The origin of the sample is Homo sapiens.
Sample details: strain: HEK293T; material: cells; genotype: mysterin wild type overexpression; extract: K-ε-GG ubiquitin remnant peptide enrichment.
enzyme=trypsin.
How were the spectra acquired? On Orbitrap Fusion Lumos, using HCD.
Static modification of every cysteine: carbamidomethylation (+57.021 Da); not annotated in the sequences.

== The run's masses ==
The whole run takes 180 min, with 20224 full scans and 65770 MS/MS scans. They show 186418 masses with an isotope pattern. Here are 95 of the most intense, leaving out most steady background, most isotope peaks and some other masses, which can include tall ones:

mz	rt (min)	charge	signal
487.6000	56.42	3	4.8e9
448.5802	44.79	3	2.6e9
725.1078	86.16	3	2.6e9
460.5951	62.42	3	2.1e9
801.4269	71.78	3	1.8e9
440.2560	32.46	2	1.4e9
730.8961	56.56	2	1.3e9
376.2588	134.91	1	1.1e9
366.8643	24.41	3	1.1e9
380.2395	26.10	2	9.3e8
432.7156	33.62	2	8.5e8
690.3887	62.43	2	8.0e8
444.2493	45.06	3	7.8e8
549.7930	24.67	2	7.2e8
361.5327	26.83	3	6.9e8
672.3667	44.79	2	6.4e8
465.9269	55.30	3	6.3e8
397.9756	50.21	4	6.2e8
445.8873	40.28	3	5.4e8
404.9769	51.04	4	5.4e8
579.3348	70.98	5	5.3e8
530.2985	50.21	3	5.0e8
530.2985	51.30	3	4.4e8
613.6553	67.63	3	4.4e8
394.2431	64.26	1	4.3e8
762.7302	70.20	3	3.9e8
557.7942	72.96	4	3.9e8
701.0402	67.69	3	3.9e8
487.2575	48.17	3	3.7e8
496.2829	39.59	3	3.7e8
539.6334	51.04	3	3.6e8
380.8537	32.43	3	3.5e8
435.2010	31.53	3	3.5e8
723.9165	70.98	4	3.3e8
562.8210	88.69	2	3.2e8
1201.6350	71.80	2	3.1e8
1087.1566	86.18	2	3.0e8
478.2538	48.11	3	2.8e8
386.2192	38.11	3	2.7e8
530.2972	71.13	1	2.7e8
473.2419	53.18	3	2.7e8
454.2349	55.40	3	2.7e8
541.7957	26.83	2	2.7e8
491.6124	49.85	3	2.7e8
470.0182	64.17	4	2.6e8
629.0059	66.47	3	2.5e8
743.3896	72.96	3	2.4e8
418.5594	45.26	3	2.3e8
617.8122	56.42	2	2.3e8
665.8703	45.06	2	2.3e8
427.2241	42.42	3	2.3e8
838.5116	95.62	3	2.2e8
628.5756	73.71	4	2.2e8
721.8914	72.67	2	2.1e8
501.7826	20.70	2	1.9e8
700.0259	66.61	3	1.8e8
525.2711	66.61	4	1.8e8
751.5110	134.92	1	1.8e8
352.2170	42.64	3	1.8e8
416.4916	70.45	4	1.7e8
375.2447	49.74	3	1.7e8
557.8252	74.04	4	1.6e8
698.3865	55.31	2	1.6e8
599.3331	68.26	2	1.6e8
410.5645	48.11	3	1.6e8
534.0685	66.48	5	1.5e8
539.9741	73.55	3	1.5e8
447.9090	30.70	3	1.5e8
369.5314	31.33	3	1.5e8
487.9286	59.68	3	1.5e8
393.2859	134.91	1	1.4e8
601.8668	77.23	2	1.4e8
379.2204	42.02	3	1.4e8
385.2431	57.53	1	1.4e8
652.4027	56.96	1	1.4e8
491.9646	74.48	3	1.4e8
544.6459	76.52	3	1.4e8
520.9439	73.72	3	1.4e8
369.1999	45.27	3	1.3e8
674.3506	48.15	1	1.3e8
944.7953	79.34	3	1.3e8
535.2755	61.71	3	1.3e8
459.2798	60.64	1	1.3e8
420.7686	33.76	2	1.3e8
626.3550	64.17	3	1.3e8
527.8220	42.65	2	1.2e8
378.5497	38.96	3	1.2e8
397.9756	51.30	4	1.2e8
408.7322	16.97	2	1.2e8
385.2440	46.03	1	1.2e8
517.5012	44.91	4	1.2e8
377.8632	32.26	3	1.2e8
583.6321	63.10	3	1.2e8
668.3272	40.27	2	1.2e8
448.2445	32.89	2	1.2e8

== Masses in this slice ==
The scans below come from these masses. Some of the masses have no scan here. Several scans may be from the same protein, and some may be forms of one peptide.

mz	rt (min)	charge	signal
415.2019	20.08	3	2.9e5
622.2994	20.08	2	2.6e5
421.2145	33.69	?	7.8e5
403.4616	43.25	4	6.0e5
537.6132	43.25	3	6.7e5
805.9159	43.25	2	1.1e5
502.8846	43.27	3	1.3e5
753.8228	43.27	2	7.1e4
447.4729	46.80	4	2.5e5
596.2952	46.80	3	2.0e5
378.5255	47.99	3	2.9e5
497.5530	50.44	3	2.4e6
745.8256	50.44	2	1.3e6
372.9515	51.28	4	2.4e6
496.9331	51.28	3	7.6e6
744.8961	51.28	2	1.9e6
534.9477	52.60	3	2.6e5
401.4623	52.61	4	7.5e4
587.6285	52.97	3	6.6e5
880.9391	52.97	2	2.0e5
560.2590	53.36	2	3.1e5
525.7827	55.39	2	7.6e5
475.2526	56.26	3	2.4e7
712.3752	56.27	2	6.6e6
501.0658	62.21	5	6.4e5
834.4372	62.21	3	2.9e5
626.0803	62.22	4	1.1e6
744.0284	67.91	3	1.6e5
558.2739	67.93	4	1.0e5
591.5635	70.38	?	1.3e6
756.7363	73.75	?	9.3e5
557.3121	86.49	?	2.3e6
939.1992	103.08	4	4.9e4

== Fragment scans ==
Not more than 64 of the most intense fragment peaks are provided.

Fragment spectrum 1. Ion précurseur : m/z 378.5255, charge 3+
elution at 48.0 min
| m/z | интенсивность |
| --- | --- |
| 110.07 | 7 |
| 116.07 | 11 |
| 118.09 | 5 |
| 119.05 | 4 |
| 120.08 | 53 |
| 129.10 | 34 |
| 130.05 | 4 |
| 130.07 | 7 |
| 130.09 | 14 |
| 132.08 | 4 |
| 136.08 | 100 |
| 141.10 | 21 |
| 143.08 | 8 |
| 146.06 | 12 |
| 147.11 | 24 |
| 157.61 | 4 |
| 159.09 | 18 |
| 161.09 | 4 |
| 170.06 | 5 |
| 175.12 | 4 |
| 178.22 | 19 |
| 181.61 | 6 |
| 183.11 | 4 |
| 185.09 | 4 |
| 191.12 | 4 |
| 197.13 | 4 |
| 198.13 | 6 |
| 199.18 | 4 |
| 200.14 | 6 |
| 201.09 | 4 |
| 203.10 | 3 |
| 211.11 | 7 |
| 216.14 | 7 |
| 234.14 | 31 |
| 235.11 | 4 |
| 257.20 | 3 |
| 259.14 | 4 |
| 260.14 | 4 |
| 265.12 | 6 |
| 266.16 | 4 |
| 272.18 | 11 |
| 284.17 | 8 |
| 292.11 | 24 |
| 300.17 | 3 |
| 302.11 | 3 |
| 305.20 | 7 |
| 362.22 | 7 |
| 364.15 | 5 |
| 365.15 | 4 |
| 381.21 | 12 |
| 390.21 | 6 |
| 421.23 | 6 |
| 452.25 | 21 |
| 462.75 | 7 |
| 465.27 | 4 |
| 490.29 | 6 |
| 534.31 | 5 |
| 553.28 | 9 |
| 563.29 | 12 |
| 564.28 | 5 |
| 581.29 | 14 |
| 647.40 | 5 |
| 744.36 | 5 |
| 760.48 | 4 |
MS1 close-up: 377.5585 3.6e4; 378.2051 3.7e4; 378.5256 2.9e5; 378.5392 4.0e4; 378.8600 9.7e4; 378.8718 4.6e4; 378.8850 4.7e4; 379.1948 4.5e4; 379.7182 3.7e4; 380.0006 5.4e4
Matched peaks:
m/z 120.08: imm. F
m/z 129.10: y1-H2O
m/z 130.09: y1-NH3
m/z 136.08: imm. Y
m/z 147.11: y1
m/z 201.09: internal-EA
m/z 216.14: y2-H2O
m/z 234.14: y2
m/z 235.11: internal-FS
m/z 362.22: a2
m/z 364.15: internal-YEA
m/z 381.21: y3
m/z 390.21: b2
m/z 452.25: y4
m/z 553.28: b3
m/z 563.29: y5-H2O
m/z 581.29: y5
m/z 744.36: y6
Peptide candidates:
1. K(+114.04)FYEAFSK	99%

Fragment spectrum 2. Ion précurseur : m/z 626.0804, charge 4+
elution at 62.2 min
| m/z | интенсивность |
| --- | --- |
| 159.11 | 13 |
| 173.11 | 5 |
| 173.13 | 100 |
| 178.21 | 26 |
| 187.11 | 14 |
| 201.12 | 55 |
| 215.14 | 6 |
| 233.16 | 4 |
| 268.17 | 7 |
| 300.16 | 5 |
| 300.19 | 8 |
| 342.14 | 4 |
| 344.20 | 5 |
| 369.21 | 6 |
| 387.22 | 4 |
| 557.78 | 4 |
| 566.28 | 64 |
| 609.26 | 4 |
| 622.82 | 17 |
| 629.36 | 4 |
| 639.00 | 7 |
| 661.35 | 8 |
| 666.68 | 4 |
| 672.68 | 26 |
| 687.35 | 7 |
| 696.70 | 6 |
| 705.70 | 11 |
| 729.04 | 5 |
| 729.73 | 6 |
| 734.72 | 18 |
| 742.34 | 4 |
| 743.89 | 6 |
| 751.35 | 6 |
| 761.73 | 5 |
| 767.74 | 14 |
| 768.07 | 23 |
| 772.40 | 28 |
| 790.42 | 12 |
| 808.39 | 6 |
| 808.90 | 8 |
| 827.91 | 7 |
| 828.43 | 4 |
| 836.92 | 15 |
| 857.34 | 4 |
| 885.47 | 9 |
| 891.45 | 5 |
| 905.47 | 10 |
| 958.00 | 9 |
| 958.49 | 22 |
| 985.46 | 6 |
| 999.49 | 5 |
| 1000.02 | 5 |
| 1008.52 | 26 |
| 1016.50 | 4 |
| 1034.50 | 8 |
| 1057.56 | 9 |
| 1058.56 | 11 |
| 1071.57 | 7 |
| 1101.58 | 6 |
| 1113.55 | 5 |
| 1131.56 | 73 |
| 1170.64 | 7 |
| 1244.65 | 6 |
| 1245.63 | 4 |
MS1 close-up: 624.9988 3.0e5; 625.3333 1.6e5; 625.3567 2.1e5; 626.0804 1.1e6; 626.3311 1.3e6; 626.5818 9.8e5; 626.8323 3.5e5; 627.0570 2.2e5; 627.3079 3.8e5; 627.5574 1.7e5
Matched peaks:
m/z 159.11: internal-VS-CO
m/z 173.13: a2
m/z 187.11: internal-VS
m/z 201.12: b2
m/z 300.16: internal-EGL
m/z 300.19: b3
m/z 344.20: internal-TK(+114.04)
m/z 369.21: b4-H2O
m/z 387.22: b4
m/z 566.28: y9^2
m/z 622.82: y10^2
m/z 639.00: y15^3
m/z 672.68: y16^3
m/z 687.35: y11^2
m/z 705.70: y17^3
m/z 734.72: y18^3
m/z 743.89: y12^2
m/z 767.74: y19^3
m/z 768.07: y19^3 isotope
m/z 772.40: y13^2
m/z 790.42: y6
m/z 827.91: y14-H2O^2
m/z 836.92: y14^2
m/z 905.47: y7
m/z 958.00: y15^2
m/z 985.46: b17^2
m/z 1000.02: y16-NH3^2
m/z 1008.52: y16^2
m/z 1016.50: y8-H2O
m/z 1034.50: y8
m/z 1101.58: y18^2
m/z 1113.55: y9-H2O
m/z 1131.56: y9
m/z 1244.65: y10
Peptide candidates:
1. SLVSVTK(+114.04)EGLELPEDEEEKKK	99%

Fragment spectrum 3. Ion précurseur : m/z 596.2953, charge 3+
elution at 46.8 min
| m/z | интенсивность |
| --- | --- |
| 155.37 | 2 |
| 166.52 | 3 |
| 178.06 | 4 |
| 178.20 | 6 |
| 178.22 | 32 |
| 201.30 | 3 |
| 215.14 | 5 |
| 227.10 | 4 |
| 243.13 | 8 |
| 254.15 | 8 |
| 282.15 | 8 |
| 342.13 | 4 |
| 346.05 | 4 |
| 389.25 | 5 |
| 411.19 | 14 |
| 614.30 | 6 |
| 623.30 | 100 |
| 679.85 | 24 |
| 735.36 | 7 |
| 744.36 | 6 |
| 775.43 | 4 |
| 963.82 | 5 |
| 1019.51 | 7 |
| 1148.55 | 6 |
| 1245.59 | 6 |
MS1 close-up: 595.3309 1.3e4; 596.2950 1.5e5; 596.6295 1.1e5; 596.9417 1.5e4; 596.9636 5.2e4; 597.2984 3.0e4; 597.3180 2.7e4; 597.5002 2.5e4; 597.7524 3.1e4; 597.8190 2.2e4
Matched peaks:
m/z 215.14: internal-LE-CO
m/z 227.10: internal-PE
m/z 243.13: internal-LE
m/z 282.15: b3-H2O
m/z 342.13: internal-PED
m/z 389.25: y2
m/z 411.19: b4-H2O
m/z 614.30: y9-H2O^2
m/z 623.30: y9^2
m/z 679.85: y10^2
m/z 735.36: y11-H2O^2
m/z 744.36: y11^2
m/z 775.43: y5
m/z 1019.51: y7
m/z 1148.55: y8
m/z 1245.59: y9
Peptide candidates:
1. EGLELPEDEEEKK(+114.04)K	90%
2. EGLELPEDEEEKKK(+114.04)	5%
Localization is not certain.

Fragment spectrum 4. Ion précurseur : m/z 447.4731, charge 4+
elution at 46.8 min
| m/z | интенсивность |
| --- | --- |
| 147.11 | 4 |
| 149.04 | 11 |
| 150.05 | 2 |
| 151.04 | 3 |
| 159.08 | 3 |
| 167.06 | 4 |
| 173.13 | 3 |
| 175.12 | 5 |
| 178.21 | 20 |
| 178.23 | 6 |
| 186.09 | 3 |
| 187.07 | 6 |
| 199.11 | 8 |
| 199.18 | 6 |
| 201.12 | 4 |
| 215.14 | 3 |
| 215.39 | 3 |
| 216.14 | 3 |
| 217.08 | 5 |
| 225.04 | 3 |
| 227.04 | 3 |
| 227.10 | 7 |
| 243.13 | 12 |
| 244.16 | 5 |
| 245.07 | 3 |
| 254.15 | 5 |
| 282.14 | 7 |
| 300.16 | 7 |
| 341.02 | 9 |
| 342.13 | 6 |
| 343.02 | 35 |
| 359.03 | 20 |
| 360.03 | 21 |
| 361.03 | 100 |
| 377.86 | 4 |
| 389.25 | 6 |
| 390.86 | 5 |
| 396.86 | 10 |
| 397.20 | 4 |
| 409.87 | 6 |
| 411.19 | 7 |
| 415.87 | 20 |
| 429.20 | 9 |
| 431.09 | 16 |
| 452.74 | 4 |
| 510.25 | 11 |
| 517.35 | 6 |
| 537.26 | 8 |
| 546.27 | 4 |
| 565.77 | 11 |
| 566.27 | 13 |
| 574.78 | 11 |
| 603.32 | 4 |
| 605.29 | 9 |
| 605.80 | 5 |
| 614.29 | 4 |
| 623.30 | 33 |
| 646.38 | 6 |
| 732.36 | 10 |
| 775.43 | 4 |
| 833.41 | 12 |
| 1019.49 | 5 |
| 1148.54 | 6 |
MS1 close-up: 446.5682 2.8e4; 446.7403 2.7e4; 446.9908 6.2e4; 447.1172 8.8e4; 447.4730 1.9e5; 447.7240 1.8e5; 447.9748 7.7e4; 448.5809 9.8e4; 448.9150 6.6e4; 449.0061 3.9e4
Same neutral mass as scan 3, in a different charge state and at about the same time. Shared peaks include that scan's y2, y5, y7, y8 and y9^2.
Matched peaks:
m/z 147.11: y1
m/z 159.08: a2
m/z 187.07: b2
m/z 282.14: b3-H2O
m/z 300.16: b3
m/z 342.13: internal-PED
m/z 389.25: y2
m/z 411.19: b4-H2O
m/z 415.87: y9^3
m/z 429.20: b4
m/z 452.74: y6^2
m/z 510.25: y7^2
m/z 517.35: y3
m/z 565.77: y8-H2O^2
m/z 566.27: y8-H2O^2 isotope
m/z 574.78: y8^2
m/z 614.29: y9-H2O^2
m/z 623.30: y9^2
m/z 646.38: y4
m/z 775.43: y5
m/z 1019.49: y7
m/z 1148.54: y8
Peptide candidates:
1. EGLELPEDEEEKK(+114.04)K	90%
2. EGLELPEDEEEK(+114.04)KK	5%
Localization is not certain.

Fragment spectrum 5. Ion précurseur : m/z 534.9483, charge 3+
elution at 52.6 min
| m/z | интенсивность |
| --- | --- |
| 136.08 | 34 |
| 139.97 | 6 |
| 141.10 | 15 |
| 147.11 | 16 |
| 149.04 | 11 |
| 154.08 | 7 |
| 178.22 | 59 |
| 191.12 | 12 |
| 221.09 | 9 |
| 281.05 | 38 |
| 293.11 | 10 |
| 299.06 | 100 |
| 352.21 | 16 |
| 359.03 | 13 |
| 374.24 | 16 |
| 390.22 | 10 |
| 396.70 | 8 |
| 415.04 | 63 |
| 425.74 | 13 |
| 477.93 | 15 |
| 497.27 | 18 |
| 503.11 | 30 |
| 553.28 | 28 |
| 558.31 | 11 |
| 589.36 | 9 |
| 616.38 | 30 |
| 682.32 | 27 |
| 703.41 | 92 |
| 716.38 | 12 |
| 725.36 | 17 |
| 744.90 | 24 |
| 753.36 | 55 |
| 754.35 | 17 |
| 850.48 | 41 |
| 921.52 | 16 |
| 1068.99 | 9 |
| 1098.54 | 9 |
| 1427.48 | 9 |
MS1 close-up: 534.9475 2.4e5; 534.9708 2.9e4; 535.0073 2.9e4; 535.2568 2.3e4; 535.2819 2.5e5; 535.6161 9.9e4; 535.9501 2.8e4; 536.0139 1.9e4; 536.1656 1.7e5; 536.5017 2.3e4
Relative to scan 1, this peptide measures about 469.27 Da heavier. Recurring here: scan 1's b2, b3 and y1. Moved by the same mass: scan 1's y2 to 703.41 (y5 here), y3 to 850.48 (y6 here), y4 to 921.52 (y7 here).
Matched peaks:
m/z 136.08: imm. Y
m/z 147.11: y1
m/z 293.11: internal-YE
m/z 352.21: y5^2
m/z 374.24: y3
m/z 390.22: b2
m/z 425.74: y6^2
m/z 553.28: b3
m/z 616.38: y4
m/z 682.32: b4
m/z 703.41: y5
m/z 725.36: a5
m/z 753.36: b5
m/z 850.48: y6
m/z 921.52: y7
Peptide candidates:
1. K(+114.04)FYEAFSK(+114.04)NLK	85%
2. anything else	15%

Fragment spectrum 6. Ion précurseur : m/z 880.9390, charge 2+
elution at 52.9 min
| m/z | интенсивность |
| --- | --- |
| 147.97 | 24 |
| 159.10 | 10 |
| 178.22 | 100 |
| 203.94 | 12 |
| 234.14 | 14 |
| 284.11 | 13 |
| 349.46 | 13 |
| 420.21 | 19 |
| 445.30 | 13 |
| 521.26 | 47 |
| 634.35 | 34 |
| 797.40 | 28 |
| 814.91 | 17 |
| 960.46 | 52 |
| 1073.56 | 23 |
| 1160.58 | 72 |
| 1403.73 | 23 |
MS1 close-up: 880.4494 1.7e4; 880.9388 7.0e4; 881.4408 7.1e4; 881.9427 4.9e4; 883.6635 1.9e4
Matched peaks:
m/z 234.14: y2
m/z 420.21: y4
m/z 521.26: y5
m/z 634.35: y6
m/z 797.40: y7
m/z 960.46: y8
m/z 1073.56: y9
m/z 1160.58: y10
Peptide candidates:
1. ETQK(+114.04)SIYYITGESK	99%

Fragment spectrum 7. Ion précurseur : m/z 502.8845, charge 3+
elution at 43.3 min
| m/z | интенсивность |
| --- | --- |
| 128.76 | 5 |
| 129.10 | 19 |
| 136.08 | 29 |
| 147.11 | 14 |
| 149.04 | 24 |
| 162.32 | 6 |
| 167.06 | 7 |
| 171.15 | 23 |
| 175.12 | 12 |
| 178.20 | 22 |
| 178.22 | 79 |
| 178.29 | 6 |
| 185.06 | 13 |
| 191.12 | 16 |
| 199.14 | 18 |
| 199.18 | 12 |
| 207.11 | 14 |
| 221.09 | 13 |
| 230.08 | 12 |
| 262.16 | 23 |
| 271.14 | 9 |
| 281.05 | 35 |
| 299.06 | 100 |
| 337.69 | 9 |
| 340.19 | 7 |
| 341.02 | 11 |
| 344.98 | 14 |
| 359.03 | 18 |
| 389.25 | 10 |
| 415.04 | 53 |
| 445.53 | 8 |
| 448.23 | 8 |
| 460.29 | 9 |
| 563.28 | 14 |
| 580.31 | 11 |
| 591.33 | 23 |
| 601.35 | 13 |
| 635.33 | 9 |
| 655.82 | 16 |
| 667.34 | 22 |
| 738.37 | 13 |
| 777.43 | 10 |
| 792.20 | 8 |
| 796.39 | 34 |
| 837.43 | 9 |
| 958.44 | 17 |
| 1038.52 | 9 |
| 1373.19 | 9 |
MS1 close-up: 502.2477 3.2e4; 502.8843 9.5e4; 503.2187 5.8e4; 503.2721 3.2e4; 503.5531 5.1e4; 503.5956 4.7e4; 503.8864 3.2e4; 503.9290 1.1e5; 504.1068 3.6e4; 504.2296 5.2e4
Matched peaks:
m/z 129.10: y1-H2O
m/z 136.08: imm. Y
m/z 147.11: y1
m/z 230.08: b2
m/z 389.25: y2
m/z 460.29: y3
m/z 591.33: y4
m/z 738.37: y5
m/z 837.43: y6-CH4SO
m/z 958.44: y7
Peptide candidates:
1. DNSTMGYM(+15.99)MAK(+114.04)K	85%
2. anything else	15%

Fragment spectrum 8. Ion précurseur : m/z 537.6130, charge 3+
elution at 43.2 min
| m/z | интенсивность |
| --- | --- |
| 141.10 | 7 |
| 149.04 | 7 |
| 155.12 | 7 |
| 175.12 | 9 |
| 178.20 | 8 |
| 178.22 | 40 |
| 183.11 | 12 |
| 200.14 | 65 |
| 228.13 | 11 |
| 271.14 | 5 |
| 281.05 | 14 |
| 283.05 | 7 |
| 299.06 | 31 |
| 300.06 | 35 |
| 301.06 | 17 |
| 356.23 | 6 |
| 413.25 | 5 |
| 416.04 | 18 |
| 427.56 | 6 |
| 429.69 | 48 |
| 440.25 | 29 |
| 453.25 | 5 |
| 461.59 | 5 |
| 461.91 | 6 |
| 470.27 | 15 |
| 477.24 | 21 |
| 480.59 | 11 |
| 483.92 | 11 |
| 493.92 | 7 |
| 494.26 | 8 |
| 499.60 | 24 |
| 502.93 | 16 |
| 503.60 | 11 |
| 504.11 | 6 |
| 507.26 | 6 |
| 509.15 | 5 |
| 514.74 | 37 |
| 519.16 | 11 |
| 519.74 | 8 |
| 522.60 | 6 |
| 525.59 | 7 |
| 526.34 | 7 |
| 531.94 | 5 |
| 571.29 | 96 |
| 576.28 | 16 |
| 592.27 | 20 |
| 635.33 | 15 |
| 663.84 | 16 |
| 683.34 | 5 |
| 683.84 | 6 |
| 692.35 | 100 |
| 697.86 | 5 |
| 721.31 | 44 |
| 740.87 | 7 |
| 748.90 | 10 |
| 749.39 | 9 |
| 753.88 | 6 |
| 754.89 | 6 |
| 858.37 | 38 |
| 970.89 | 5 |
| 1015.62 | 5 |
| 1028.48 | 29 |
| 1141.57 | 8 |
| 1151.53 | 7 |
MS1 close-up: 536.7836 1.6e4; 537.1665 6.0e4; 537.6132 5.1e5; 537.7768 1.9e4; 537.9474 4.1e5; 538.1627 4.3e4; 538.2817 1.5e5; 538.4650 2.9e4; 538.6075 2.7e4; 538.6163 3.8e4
Matched peaks:
m/z 175.12: y1
m/z 200.14: a2
m/z 228.13: b2
m/z 356.23: internal-LK(+114.04)
m/z 413.25: internal-K(+114.04)LG
m/z 429.69: y7^2
m/z 461.91: y11^3
m/z 470.27: b3
m/z 477.24: y4
m/z 499.60: y12^3
m/z 514.74: y9^2
m/z 526.34: internal-LK(+114.04)LG
m/z 531.94: prec-NH3^3
m/z 571.29: y10^2
m/z 592.27: y5
m/z 683.84: y11-NH3^2
m/z 692.35: y11^2
m/z 721.31: y6
m/z 748.90: y12^2
m/z 858.37: y7
m/z 1028.48: y9
m/z 1141.57: y10
Peptide candidates:
1. NLK(+114.04)LGIHEDSTNR	99%

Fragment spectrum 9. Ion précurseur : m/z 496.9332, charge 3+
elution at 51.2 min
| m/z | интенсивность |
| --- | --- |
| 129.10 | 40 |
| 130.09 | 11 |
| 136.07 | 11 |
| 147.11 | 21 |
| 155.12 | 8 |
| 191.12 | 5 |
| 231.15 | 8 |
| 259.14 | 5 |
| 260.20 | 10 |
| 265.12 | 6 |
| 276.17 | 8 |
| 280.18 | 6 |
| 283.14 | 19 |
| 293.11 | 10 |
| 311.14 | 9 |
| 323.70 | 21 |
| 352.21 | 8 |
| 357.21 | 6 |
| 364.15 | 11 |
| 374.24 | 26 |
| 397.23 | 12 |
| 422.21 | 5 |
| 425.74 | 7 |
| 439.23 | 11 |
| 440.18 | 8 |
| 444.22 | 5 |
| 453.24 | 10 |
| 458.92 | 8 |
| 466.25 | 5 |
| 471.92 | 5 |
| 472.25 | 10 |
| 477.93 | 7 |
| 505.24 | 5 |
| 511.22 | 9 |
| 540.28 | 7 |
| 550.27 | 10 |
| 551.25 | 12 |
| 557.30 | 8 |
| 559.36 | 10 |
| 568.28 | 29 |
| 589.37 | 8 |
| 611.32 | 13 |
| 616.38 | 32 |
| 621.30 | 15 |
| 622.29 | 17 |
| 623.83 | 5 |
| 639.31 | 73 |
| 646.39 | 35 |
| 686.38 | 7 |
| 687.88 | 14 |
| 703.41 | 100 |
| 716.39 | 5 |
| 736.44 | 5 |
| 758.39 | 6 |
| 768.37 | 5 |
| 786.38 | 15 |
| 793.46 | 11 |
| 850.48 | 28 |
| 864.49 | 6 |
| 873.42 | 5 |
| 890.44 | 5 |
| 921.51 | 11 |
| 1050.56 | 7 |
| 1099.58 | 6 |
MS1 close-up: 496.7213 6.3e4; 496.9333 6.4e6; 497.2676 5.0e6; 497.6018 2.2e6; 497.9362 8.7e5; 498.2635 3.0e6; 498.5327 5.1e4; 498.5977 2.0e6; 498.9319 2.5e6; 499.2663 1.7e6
Compared with scan 5, the neutral mass is about 114.05 Da lighter. Recurring here: scan 5's y1, y3, y4, y5, y5^2, y6, y6^2 and y7. Moved by the same mass: that scan's b2 to 276.17, b3 to 439.23, b4 to 568.28, b5 to 639.31.
Matched peaks:
m/z 129.10: y1-H2O
m/z 130.09: y1-NH3
m/z 136.07: imm. Y
m/z 147.11: y1
m/z 259.14: b2-NH3
m/z 260.20: y2
m/z 265.12: internal-YE-CO
m/z 276.17: b2
m/z 283.14: internal-FY-CO
m/z 293.11: internal-YE
m/z 311.14: internal-FY
m/z 352.21: y5^2
m/z 357.21: y3-NH3
m/z 364.15: internal-YEA
m/z 374.24: y3
m/z 422.21: b3-NH3
m/z 425.74: y6^2
m/z 439.23: b3
m/z 440.18: internal-FYE
m/z 444.22: internal-SK(+114.04)N
m/z 511.22: internal-FYEA
m/z 540.28: a4
m/z 550.27: b4-H2O
m/z 551.25: b4-NH3
m/z 557.30: internal-SK(+114.04)NL
m/z 568.28: b4
m/z 611.32: a5
m/z 616.38: y4
m/z 621.30: b5-H2O
m/z 639.31: b5
m/z 686.38: y5-NH3
m/z 703.41: y5
m/z 758.39: a6
m/z 768.37: b6-H2O
m/z 786.38: b6
m/z 850.48: y6
m/z 873.42: b7
m/z 921.51: y7
m/z 1050.56: y8
Peptide candidates:
1. KFYEAFSK(+114.04)NLK	99%

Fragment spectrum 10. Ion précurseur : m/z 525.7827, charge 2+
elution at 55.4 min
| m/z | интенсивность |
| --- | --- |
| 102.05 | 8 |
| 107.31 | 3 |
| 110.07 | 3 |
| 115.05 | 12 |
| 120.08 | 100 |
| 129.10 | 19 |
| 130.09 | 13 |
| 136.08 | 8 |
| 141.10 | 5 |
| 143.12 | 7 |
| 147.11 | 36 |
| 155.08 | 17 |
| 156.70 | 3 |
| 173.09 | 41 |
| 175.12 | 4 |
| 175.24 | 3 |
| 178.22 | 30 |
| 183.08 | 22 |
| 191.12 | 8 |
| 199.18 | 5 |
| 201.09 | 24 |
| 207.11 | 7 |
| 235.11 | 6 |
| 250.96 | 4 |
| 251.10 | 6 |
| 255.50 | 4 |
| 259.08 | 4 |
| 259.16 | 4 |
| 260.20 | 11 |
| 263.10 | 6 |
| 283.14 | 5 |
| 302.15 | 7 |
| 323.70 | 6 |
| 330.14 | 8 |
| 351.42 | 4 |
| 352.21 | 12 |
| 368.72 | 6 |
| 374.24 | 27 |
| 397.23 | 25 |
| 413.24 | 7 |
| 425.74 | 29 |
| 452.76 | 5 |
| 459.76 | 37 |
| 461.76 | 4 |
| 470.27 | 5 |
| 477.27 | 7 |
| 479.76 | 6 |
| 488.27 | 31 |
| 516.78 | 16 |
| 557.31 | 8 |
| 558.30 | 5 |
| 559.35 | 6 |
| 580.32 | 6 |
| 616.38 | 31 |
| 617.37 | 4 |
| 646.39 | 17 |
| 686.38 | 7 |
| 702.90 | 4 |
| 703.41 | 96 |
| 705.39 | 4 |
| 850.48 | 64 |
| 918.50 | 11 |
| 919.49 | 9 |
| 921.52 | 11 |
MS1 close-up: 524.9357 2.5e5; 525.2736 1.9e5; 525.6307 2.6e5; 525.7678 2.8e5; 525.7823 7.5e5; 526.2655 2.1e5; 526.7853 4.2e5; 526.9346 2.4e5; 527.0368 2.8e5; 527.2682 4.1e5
Against scan 9, the neutral mass is about 438.23 Da lighter. Shared peaks include scan 9's y2, y3, y4, y5, y5^2, y6, y6^2 and y7. Shifted by that mass: scan 9's b5 to 201.09 (b2 here).
Matched peaks:
m/z 102.05: a1
m/z 120.08: imm. F
m/z 129.10: y1-H2O
m/z 130.09: y1-NH3
m/z 147.11: y1
m/z 173.09: a2
m/z 183.08: b2-H2O
m/z 201.09: b2
m/z 207.11: internal-FS-CO
m/z 235.11: internal-FS
m/z 260.20: y2
m/z 330.14: b3-H2O
m/z 352.21: y5^2
m/z 374.24: y3
m/z 425.74: y6^2
m/z 470.27: internal-K(+114.04)NL
m/z 516.78: prec-H2O^2
m/z 557.31: internal-SK(+114.04)NL
m/z 616.38: y4
m/z 686.38: y5-NH3
m/z 703.41: y5
m/z 850.48: y6
m/z 921.52: y7
Peptide candidates:
1. EAFSK(+114.04)NLK	99%

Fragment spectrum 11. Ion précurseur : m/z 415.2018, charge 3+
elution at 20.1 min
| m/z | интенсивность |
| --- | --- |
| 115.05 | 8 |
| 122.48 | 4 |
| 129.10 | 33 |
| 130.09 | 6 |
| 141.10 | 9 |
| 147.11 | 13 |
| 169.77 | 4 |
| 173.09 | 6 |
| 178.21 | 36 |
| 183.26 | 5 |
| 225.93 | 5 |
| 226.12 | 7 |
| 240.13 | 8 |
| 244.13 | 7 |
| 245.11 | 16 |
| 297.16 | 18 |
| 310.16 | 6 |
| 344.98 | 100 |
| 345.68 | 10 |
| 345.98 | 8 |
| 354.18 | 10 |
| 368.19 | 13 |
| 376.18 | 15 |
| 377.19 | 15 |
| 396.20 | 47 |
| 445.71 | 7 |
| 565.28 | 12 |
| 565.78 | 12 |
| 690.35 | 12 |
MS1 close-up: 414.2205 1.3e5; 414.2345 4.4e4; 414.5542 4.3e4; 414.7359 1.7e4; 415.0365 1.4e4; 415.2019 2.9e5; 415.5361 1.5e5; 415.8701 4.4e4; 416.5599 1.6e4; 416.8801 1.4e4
Matched peaks:
m/z 129.10: y1-H2O
m/z 130.09: y1-NH3
m/z 147.11: y1
m/z 244.13: y2-H2O
m/z 245.11: y2-NH3
m/z 310.16: y5^2
m/z 345.68: y6^2
m/z 354.18: b2
m/z 376.18: y3
m/z 445.71: y8^2
m/z 690.35: y6
Peptide candidates:
1. (-17.03)-QK(+114.04)AEADKNDK	98%

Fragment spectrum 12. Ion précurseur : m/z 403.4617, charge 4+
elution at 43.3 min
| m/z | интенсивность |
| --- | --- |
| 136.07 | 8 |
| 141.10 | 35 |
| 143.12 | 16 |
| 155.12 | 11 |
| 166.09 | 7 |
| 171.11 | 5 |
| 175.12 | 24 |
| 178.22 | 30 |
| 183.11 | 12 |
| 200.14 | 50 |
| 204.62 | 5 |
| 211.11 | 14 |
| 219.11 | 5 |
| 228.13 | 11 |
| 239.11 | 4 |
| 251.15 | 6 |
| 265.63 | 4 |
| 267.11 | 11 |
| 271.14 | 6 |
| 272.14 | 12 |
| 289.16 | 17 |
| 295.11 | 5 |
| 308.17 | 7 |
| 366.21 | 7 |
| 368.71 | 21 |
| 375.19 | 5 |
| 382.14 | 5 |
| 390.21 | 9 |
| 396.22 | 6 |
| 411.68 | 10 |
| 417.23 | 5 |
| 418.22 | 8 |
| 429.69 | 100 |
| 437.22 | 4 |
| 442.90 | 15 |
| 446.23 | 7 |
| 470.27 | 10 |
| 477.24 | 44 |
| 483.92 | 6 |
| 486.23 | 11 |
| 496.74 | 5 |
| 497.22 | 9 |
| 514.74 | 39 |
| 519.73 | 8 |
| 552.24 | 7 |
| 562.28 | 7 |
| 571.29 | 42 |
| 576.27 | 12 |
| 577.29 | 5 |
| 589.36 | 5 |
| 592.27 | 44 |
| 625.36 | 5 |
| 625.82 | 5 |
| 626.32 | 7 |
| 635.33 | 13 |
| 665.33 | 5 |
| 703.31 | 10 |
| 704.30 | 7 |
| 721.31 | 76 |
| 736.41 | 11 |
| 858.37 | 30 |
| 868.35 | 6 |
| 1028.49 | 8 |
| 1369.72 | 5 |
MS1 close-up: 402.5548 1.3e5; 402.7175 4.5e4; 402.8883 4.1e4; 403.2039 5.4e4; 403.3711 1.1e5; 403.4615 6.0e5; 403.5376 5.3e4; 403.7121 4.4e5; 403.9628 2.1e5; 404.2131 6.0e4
Same neutral mass as scan 8, at another charge and at about the same time. Shared peaks include scan 8's y4, y5, y6, y7, y7^2, y9, y9^2 and y10^2.
Matched peaks:
m/z 143.12: internal-LG-CO
m/z 171.11: internal-LG
m/z 175.12: y1
m/z 200.14: a2
m/z 211.11: b2-NH3
m/z 228.13: b2
m/z 239.11: internal-HE-CO
m/z 251.15: internal-IH
m/z 267.11: internal-HE
m/z 272.14: y2-NH3
m/z 289.16: y2
m/z 308.17: internal-GIH
m/z 382.14: internal-HED
m/z 390.21: y3
m/z 429.69: y7^2
m/z 470.27: b3
m/z 477.24: y4
m/z 486.23: y8^2
m/z 514.74: y9^2
m/z 562.28: y10-H2O^2
m/z 571.29: y10^2
m/z 592.27: y5
m/z 703.31: y6-H2O
m/z 721.31: y6
m/z 858.37: y7
m/z 1028.49: y9
Peptide candidates:
1. NLK(+114.04)LGIHEDSTNR	99%

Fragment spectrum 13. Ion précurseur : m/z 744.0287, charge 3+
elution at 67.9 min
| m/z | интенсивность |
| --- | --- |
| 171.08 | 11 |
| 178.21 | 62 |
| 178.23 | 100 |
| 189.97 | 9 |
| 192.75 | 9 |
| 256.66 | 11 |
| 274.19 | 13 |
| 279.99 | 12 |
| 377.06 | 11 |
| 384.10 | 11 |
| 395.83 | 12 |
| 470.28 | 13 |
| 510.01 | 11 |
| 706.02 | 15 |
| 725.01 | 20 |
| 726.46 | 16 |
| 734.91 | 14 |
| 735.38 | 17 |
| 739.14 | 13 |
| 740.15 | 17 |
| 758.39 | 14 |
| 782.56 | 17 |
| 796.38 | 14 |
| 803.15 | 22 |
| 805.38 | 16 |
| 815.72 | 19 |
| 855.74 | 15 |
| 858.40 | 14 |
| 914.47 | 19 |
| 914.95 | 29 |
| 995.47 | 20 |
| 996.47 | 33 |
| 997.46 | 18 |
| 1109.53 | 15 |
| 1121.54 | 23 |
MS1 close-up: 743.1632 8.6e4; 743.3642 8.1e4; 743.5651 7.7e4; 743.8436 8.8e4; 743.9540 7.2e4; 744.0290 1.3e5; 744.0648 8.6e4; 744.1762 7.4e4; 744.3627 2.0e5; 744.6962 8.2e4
Matched peaks:
m/z 758.39: b5
m/z 796.38: y6
m/z 914.47: y15^2
m/z 996.47: y8
m/z 1109.53: y9
m/z 1121.54: b8
Peptide candidates:
1. K(+114.04)CLELFSELAEDKENYK	90%

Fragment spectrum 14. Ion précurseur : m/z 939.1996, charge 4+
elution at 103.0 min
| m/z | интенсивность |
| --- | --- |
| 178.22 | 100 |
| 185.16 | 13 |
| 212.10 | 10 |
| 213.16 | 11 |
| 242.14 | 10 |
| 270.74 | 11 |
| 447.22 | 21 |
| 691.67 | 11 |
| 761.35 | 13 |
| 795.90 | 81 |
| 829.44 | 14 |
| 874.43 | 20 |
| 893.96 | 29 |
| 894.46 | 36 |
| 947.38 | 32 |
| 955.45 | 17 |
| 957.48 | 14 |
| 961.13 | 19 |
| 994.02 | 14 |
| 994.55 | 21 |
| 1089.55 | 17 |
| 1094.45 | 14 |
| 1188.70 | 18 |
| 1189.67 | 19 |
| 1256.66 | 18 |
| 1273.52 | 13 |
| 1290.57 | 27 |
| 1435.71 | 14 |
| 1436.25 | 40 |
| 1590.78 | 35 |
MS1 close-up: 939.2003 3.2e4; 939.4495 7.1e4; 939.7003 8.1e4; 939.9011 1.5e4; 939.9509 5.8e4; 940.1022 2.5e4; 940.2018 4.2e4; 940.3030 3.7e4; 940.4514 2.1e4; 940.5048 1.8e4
Matched peaks: no assignments
Peptide candidates: no reliable match

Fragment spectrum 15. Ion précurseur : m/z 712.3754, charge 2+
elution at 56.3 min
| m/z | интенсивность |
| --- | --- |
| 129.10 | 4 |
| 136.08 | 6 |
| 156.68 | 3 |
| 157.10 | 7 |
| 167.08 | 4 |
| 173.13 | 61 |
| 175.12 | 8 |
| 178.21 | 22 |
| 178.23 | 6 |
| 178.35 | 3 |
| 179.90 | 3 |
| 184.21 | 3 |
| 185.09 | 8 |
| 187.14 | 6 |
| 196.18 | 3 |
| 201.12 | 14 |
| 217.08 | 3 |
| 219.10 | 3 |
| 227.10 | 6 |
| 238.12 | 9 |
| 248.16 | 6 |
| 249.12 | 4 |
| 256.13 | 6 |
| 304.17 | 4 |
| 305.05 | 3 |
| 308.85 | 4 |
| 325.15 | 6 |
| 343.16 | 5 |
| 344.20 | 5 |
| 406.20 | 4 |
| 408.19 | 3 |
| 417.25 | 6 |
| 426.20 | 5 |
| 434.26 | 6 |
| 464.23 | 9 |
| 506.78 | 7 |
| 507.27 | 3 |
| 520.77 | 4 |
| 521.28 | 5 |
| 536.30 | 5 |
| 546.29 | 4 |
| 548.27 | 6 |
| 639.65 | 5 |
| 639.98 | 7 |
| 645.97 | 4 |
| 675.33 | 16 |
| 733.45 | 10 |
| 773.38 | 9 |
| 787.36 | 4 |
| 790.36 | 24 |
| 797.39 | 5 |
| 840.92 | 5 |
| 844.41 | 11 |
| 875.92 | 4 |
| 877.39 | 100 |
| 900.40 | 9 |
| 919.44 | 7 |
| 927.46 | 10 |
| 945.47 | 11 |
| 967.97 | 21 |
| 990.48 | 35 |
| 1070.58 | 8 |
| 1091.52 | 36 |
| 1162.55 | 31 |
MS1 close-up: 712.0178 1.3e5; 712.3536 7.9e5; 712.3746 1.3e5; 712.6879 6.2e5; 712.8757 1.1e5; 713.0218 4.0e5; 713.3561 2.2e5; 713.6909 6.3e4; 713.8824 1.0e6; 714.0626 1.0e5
Matched peaks:
m/z 129.10: y1-H2O
m/z 248.16: y2
m/z 249.12: a2
m/z 434.26: y4
m/z 733.45: y7
m/z 990.48: b8
Peptide candidates:
1. EFDGK(+114.04)SLVSVTK	85%
2. anything else	15%

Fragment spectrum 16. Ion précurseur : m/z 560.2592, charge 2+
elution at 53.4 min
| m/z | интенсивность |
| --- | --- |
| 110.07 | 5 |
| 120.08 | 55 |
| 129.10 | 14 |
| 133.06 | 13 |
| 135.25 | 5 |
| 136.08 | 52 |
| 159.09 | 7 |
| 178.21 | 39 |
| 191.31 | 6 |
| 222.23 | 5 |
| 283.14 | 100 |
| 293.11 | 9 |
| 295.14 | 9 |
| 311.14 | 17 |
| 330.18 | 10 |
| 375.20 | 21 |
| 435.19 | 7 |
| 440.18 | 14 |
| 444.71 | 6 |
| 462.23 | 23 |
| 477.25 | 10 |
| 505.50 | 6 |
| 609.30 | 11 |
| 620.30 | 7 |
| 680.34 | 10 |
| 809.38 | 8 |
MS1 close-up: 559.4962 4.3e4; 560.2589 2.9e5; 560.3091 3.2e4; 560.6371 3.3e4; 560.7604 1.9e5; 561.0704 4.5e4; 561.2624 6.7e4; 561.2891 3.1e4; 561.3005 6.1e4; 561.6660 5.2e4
Matched peaks:
m/z 120.08: imm. F
m/z 133.06: y1
m/z 136.08: imm. Y
m/z 283.14: a2
m/z 293.11: internal-YE
m/z 311.14: b2
m/z 330.18: internal-SK(+114.04)
m/z 375.20: y2
m/z 435.19: internal-EAFS
m/z 440.18: b3
m/z 462.23: y3
m/z 477.25: internal-FSK(+114.04)
m/z 609.30: y4
m/z 680.34: y5
m/z 809.38: y6
Peptide candidates:
1. FYEAFSK(+114.04)N	99%

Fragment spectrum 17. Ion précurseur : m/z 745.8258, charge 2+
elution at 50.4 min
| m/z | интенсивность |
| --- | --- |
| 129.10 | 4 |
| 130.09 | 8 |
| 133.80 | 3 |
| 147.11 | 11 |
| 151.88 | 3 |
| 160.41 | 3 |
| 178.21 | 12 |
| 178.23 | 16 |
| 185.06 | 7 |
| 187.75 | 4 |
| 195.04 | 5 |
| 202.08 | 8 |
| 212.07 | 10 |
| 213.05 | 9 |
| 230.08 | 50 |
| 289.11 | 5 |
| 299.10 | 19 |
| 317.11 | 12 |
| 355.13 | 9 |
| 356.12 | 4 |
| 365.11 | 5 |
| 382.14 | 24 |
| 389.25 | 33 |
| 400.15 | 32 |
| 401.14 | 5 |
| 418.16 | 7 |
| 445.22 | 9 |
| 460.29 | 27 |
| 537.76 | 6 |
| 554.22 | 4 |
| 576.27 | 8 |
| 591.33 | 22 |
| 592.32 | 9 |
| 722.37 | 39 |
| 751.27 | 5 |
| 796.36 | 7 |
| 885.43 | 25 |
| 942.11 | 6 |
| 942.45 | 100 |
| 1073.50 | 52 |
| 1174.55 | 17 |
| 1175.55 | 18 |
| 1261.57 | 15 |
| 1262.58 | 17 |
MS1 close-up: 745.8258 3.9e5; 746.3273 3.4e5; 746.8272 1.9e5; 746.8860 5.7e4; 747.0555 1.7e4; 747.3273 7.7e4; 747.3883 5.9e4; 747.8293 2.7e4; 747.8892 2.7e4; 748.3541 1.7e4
Relative to scan 7, this peptide measures about 15.99 Da lighter. The peaks in common include scan 7's b2, y1, y2, y3 and y4. Shifted by that mass: scan 7's y5 to 722.37, y7 to 942.45.
Matched peaks:
m/z 129.10: y1-H2O
m/z 130.09: y1-NH3
m/z 147.11: y1
m/z 202.08: a2
m/z 212.07: b2-H2O
m/z 213.05: b2-NH3
m/z 230.08: b2
m/z 289.11: a3
m/z 299.10: b3-H2O
m/z 317.11: b3
m/z 389.25: y2
m/z 400.15: b4-H2O
m/z 418.16: b4
m/z 445.22: internal-MAK(+114.04)
m/z 460.29: y3
m/z 591.33: y4
m/z 722.37: y5
m/z 751.27: b7-H2O
m/z 885.43: y6
m/z 942.45: y7
m/z 1073.50: y8
m/z 1174.55: y9
m/z 1175.55: y9 isotope
m/z 1261.57: y10
m/z 1262.58: y10 isotope
Peptide candidates:
1. DNSTMGYMMAK(+114.04)K	99%

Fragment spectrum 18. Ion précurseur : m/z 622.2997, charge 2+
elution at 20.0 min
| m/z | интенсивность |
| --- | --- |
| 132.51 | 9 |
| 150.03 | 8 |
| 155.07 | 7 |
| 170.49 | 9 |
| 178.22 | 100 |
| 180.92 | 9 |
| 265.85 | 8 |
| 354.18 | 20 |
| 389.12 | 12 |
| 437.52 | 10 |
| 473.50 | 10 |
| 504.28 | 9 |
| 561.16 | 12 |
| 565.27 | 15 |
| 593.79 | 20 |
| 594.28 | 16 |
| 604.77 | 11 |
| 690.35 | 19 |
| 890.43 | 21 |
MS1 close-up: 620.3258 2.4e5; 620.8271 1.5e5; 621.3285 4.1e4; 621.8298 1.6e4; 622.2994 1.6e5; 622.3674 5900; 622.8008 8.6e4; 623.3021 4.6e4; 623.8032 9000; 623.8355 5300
Matched peaks:
m/z 354.18: b2
m/z 504.28: y4
m/z 690.35: y6
m/z 890.43: y8
Peptide candidates:
1. (-17.03)-QK(+114.04)AEADKNDK	90%

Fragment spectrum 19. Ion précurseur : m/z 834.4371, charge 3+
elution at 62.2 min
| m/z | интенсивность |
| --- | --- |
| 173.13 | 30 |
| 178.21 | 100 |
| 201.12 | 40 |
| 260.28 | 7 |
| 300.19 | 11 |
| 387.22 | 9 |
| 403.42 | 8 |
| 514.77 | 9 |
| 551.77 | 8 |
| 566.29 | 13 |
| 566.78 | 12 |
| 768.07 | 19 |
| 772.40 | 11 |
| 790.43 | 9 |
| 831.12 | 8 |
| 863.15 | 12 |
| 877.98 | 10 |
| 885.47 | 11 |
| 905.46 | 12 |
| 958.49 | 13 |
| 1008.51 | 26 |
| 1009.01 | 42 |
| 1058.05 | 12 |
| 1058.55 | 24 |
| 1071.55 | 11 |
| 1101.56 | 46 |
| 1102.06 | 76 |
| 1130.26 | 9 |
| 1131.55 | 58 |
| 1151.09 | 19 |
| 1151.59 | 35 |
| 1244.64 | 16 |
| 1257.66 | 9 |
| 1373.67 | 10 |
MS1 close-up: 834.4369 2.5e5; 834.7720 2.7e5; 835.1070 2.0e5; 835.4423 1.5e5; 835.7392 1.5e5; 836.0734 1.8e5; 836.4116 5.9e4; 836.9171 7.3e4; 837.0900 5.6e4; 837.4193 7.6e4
The same neutral mass as scan 2, at another charge and at about the same time. Recurring here: scan 2's y6, y7, y9, y9^2, y10, y13^2, y16^2 and y18^2.
Matched peaks:
m/z 173.13: a2
m/z 201.12: b2
m/z 300.19: b3
m/z 387.22: b4
m/z 566.29: y9^2
m/z 772.40: y13^2
m/z 790.43: y6
m/z 905.46: y7
m/z 1008.51: y16^2
m/z 1009.01: y16^2 isotope
m/z 1058.05: y17^2
m/z 1058.55: y17^2 isotope
m/z 1101.56: y18^2
m/z 1102.06: y18^2 isotope
m/z 1131.55: y9
m/z 1151.09: y19^2
m/z 1151.59: y19^2 isotope
m/z 1244.64: y10
m/z 1257.66: b11
m/z 1373.67: y11
Peptide candidates:
1. SLVSVTK(+114.04)EGLELPEDEEEKKK	99%

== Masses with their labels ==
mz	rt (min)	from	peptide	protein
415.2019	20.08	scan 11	(-17.03)-QK(+114.04)AEADKNDK	HSP90AB1 (or a close relative)
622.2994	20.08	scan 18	(-17.03)-QK(+114.04)AEADKNDK	HSP90AB1 (or a close relative)
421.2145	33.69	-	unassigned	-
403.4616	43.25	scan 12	NLK(+114.04)LGIHEDSTNR	HSP90AB1
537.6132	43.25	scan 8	NLK(+114.04)LGIHEDSTNR	HSP90AB1
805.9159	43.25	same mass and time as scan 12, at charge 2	NLK(+114.04)LGIHEDSTNR	HSP90AB1
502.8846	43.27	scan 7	DNSTMGYM(+15.99)MAK(+114.04)K	HSP90AB1 (or a close relative)
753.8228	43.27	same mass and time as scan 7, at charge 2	DNSTMGYM(+15.99)MAK(+114.04)K	HSP90AB1 (or a close relative)
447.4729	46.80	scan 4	EGLELPEDEEEKK(+114.04)K (site uncertain)	HSP90AB1 (or a close relative)
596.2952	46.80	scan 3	EGLELPEDEEEKK(+114.04)K (site uncertain)	HSP90AB1 (or a close relative)
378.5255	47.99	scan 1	K(+114.04)FYEAFSK	HSP90AB1
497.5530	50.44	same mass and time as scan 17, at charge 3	DNSTMGYMMAK(+114.04)K	HSP90AB1 (or a close relative)
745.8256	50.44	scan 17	DNSTMGYMMAK(+114.04)K	HSP90AB1 (or a close relative)
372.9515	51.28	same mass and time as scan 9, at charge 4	KFYEAFSK(+114.04)NLK	HSP90AB1
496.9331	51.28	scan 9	KFYEAFSK(+114.04)NLK	HSP90AB1
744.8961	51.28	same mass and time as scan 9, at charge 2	KFYEAFSK(+114.04)NLK	HSP90AB1
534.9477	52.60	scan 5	K(+114.04)FYEAFSK(+114.04)NLK	HSP90AB1
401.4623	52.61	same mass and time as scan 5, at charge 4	K(+114.04)FYEAFSK(+114.04)NLK	HSP90AB1
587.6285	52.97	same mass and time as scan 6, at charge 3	ETQK(+114.04)SIYYITGESK	HSP90AB1
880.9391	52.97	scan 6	ETQK(+114.04)SIYYITGESK	HSP90AB1
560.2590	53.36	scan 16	FYEAFSK(+114.04)N	HSP90AB1
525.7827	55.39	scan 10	EAFSK(+114.04)NLK	HSP90AB1
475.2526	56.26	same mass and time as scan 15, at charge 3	EFDGK(+114.04)SLVSVTK	HSP90AB1 (or a close relative)
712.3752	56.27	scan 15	EFDGK(+114.04)SLVSVTK	HSP90AB1 (or a close relative)
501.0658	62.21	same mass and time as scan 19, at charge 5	SLVSVTK(+114.04)EGLELPEDEEEKKK	HSP90AB1 (or a close relative)
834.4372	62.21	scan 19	SLVSVTK(+114.04)EGLELPEDEEEKKK	HSP90AB1 (or a close relative)
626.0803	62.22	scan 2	SLVSVTK(+114.04)EGLELPEDEEEKKK	HSP90AB1 (or a close relative)
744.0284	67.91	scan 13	K(+114.04)CLELFSELAEDKENYK	HSP90AB1
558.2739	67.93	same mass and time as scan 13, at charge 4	K(+114.04)CLELFSELAEDKENYK	HSP90AB1
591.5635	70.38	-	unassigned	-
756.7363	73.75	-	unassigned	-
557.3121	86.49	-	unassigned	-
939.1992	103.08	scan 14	unassigned	-

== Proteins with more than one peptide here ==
- Scans 1, 2, 3, 4, 5, 6, 7, 8, 9, 10, 11, 12, 13, 15, 16, 17, 18 and 19: 12 peptides of Heat shock protein HSP 90-beta (HSP90AB1, P08238). These scans cover residues 411-448, 478-491, 527-552, 613-624 and 640-649 of its 724 residues. 5 of the peptides could also come from a close relative.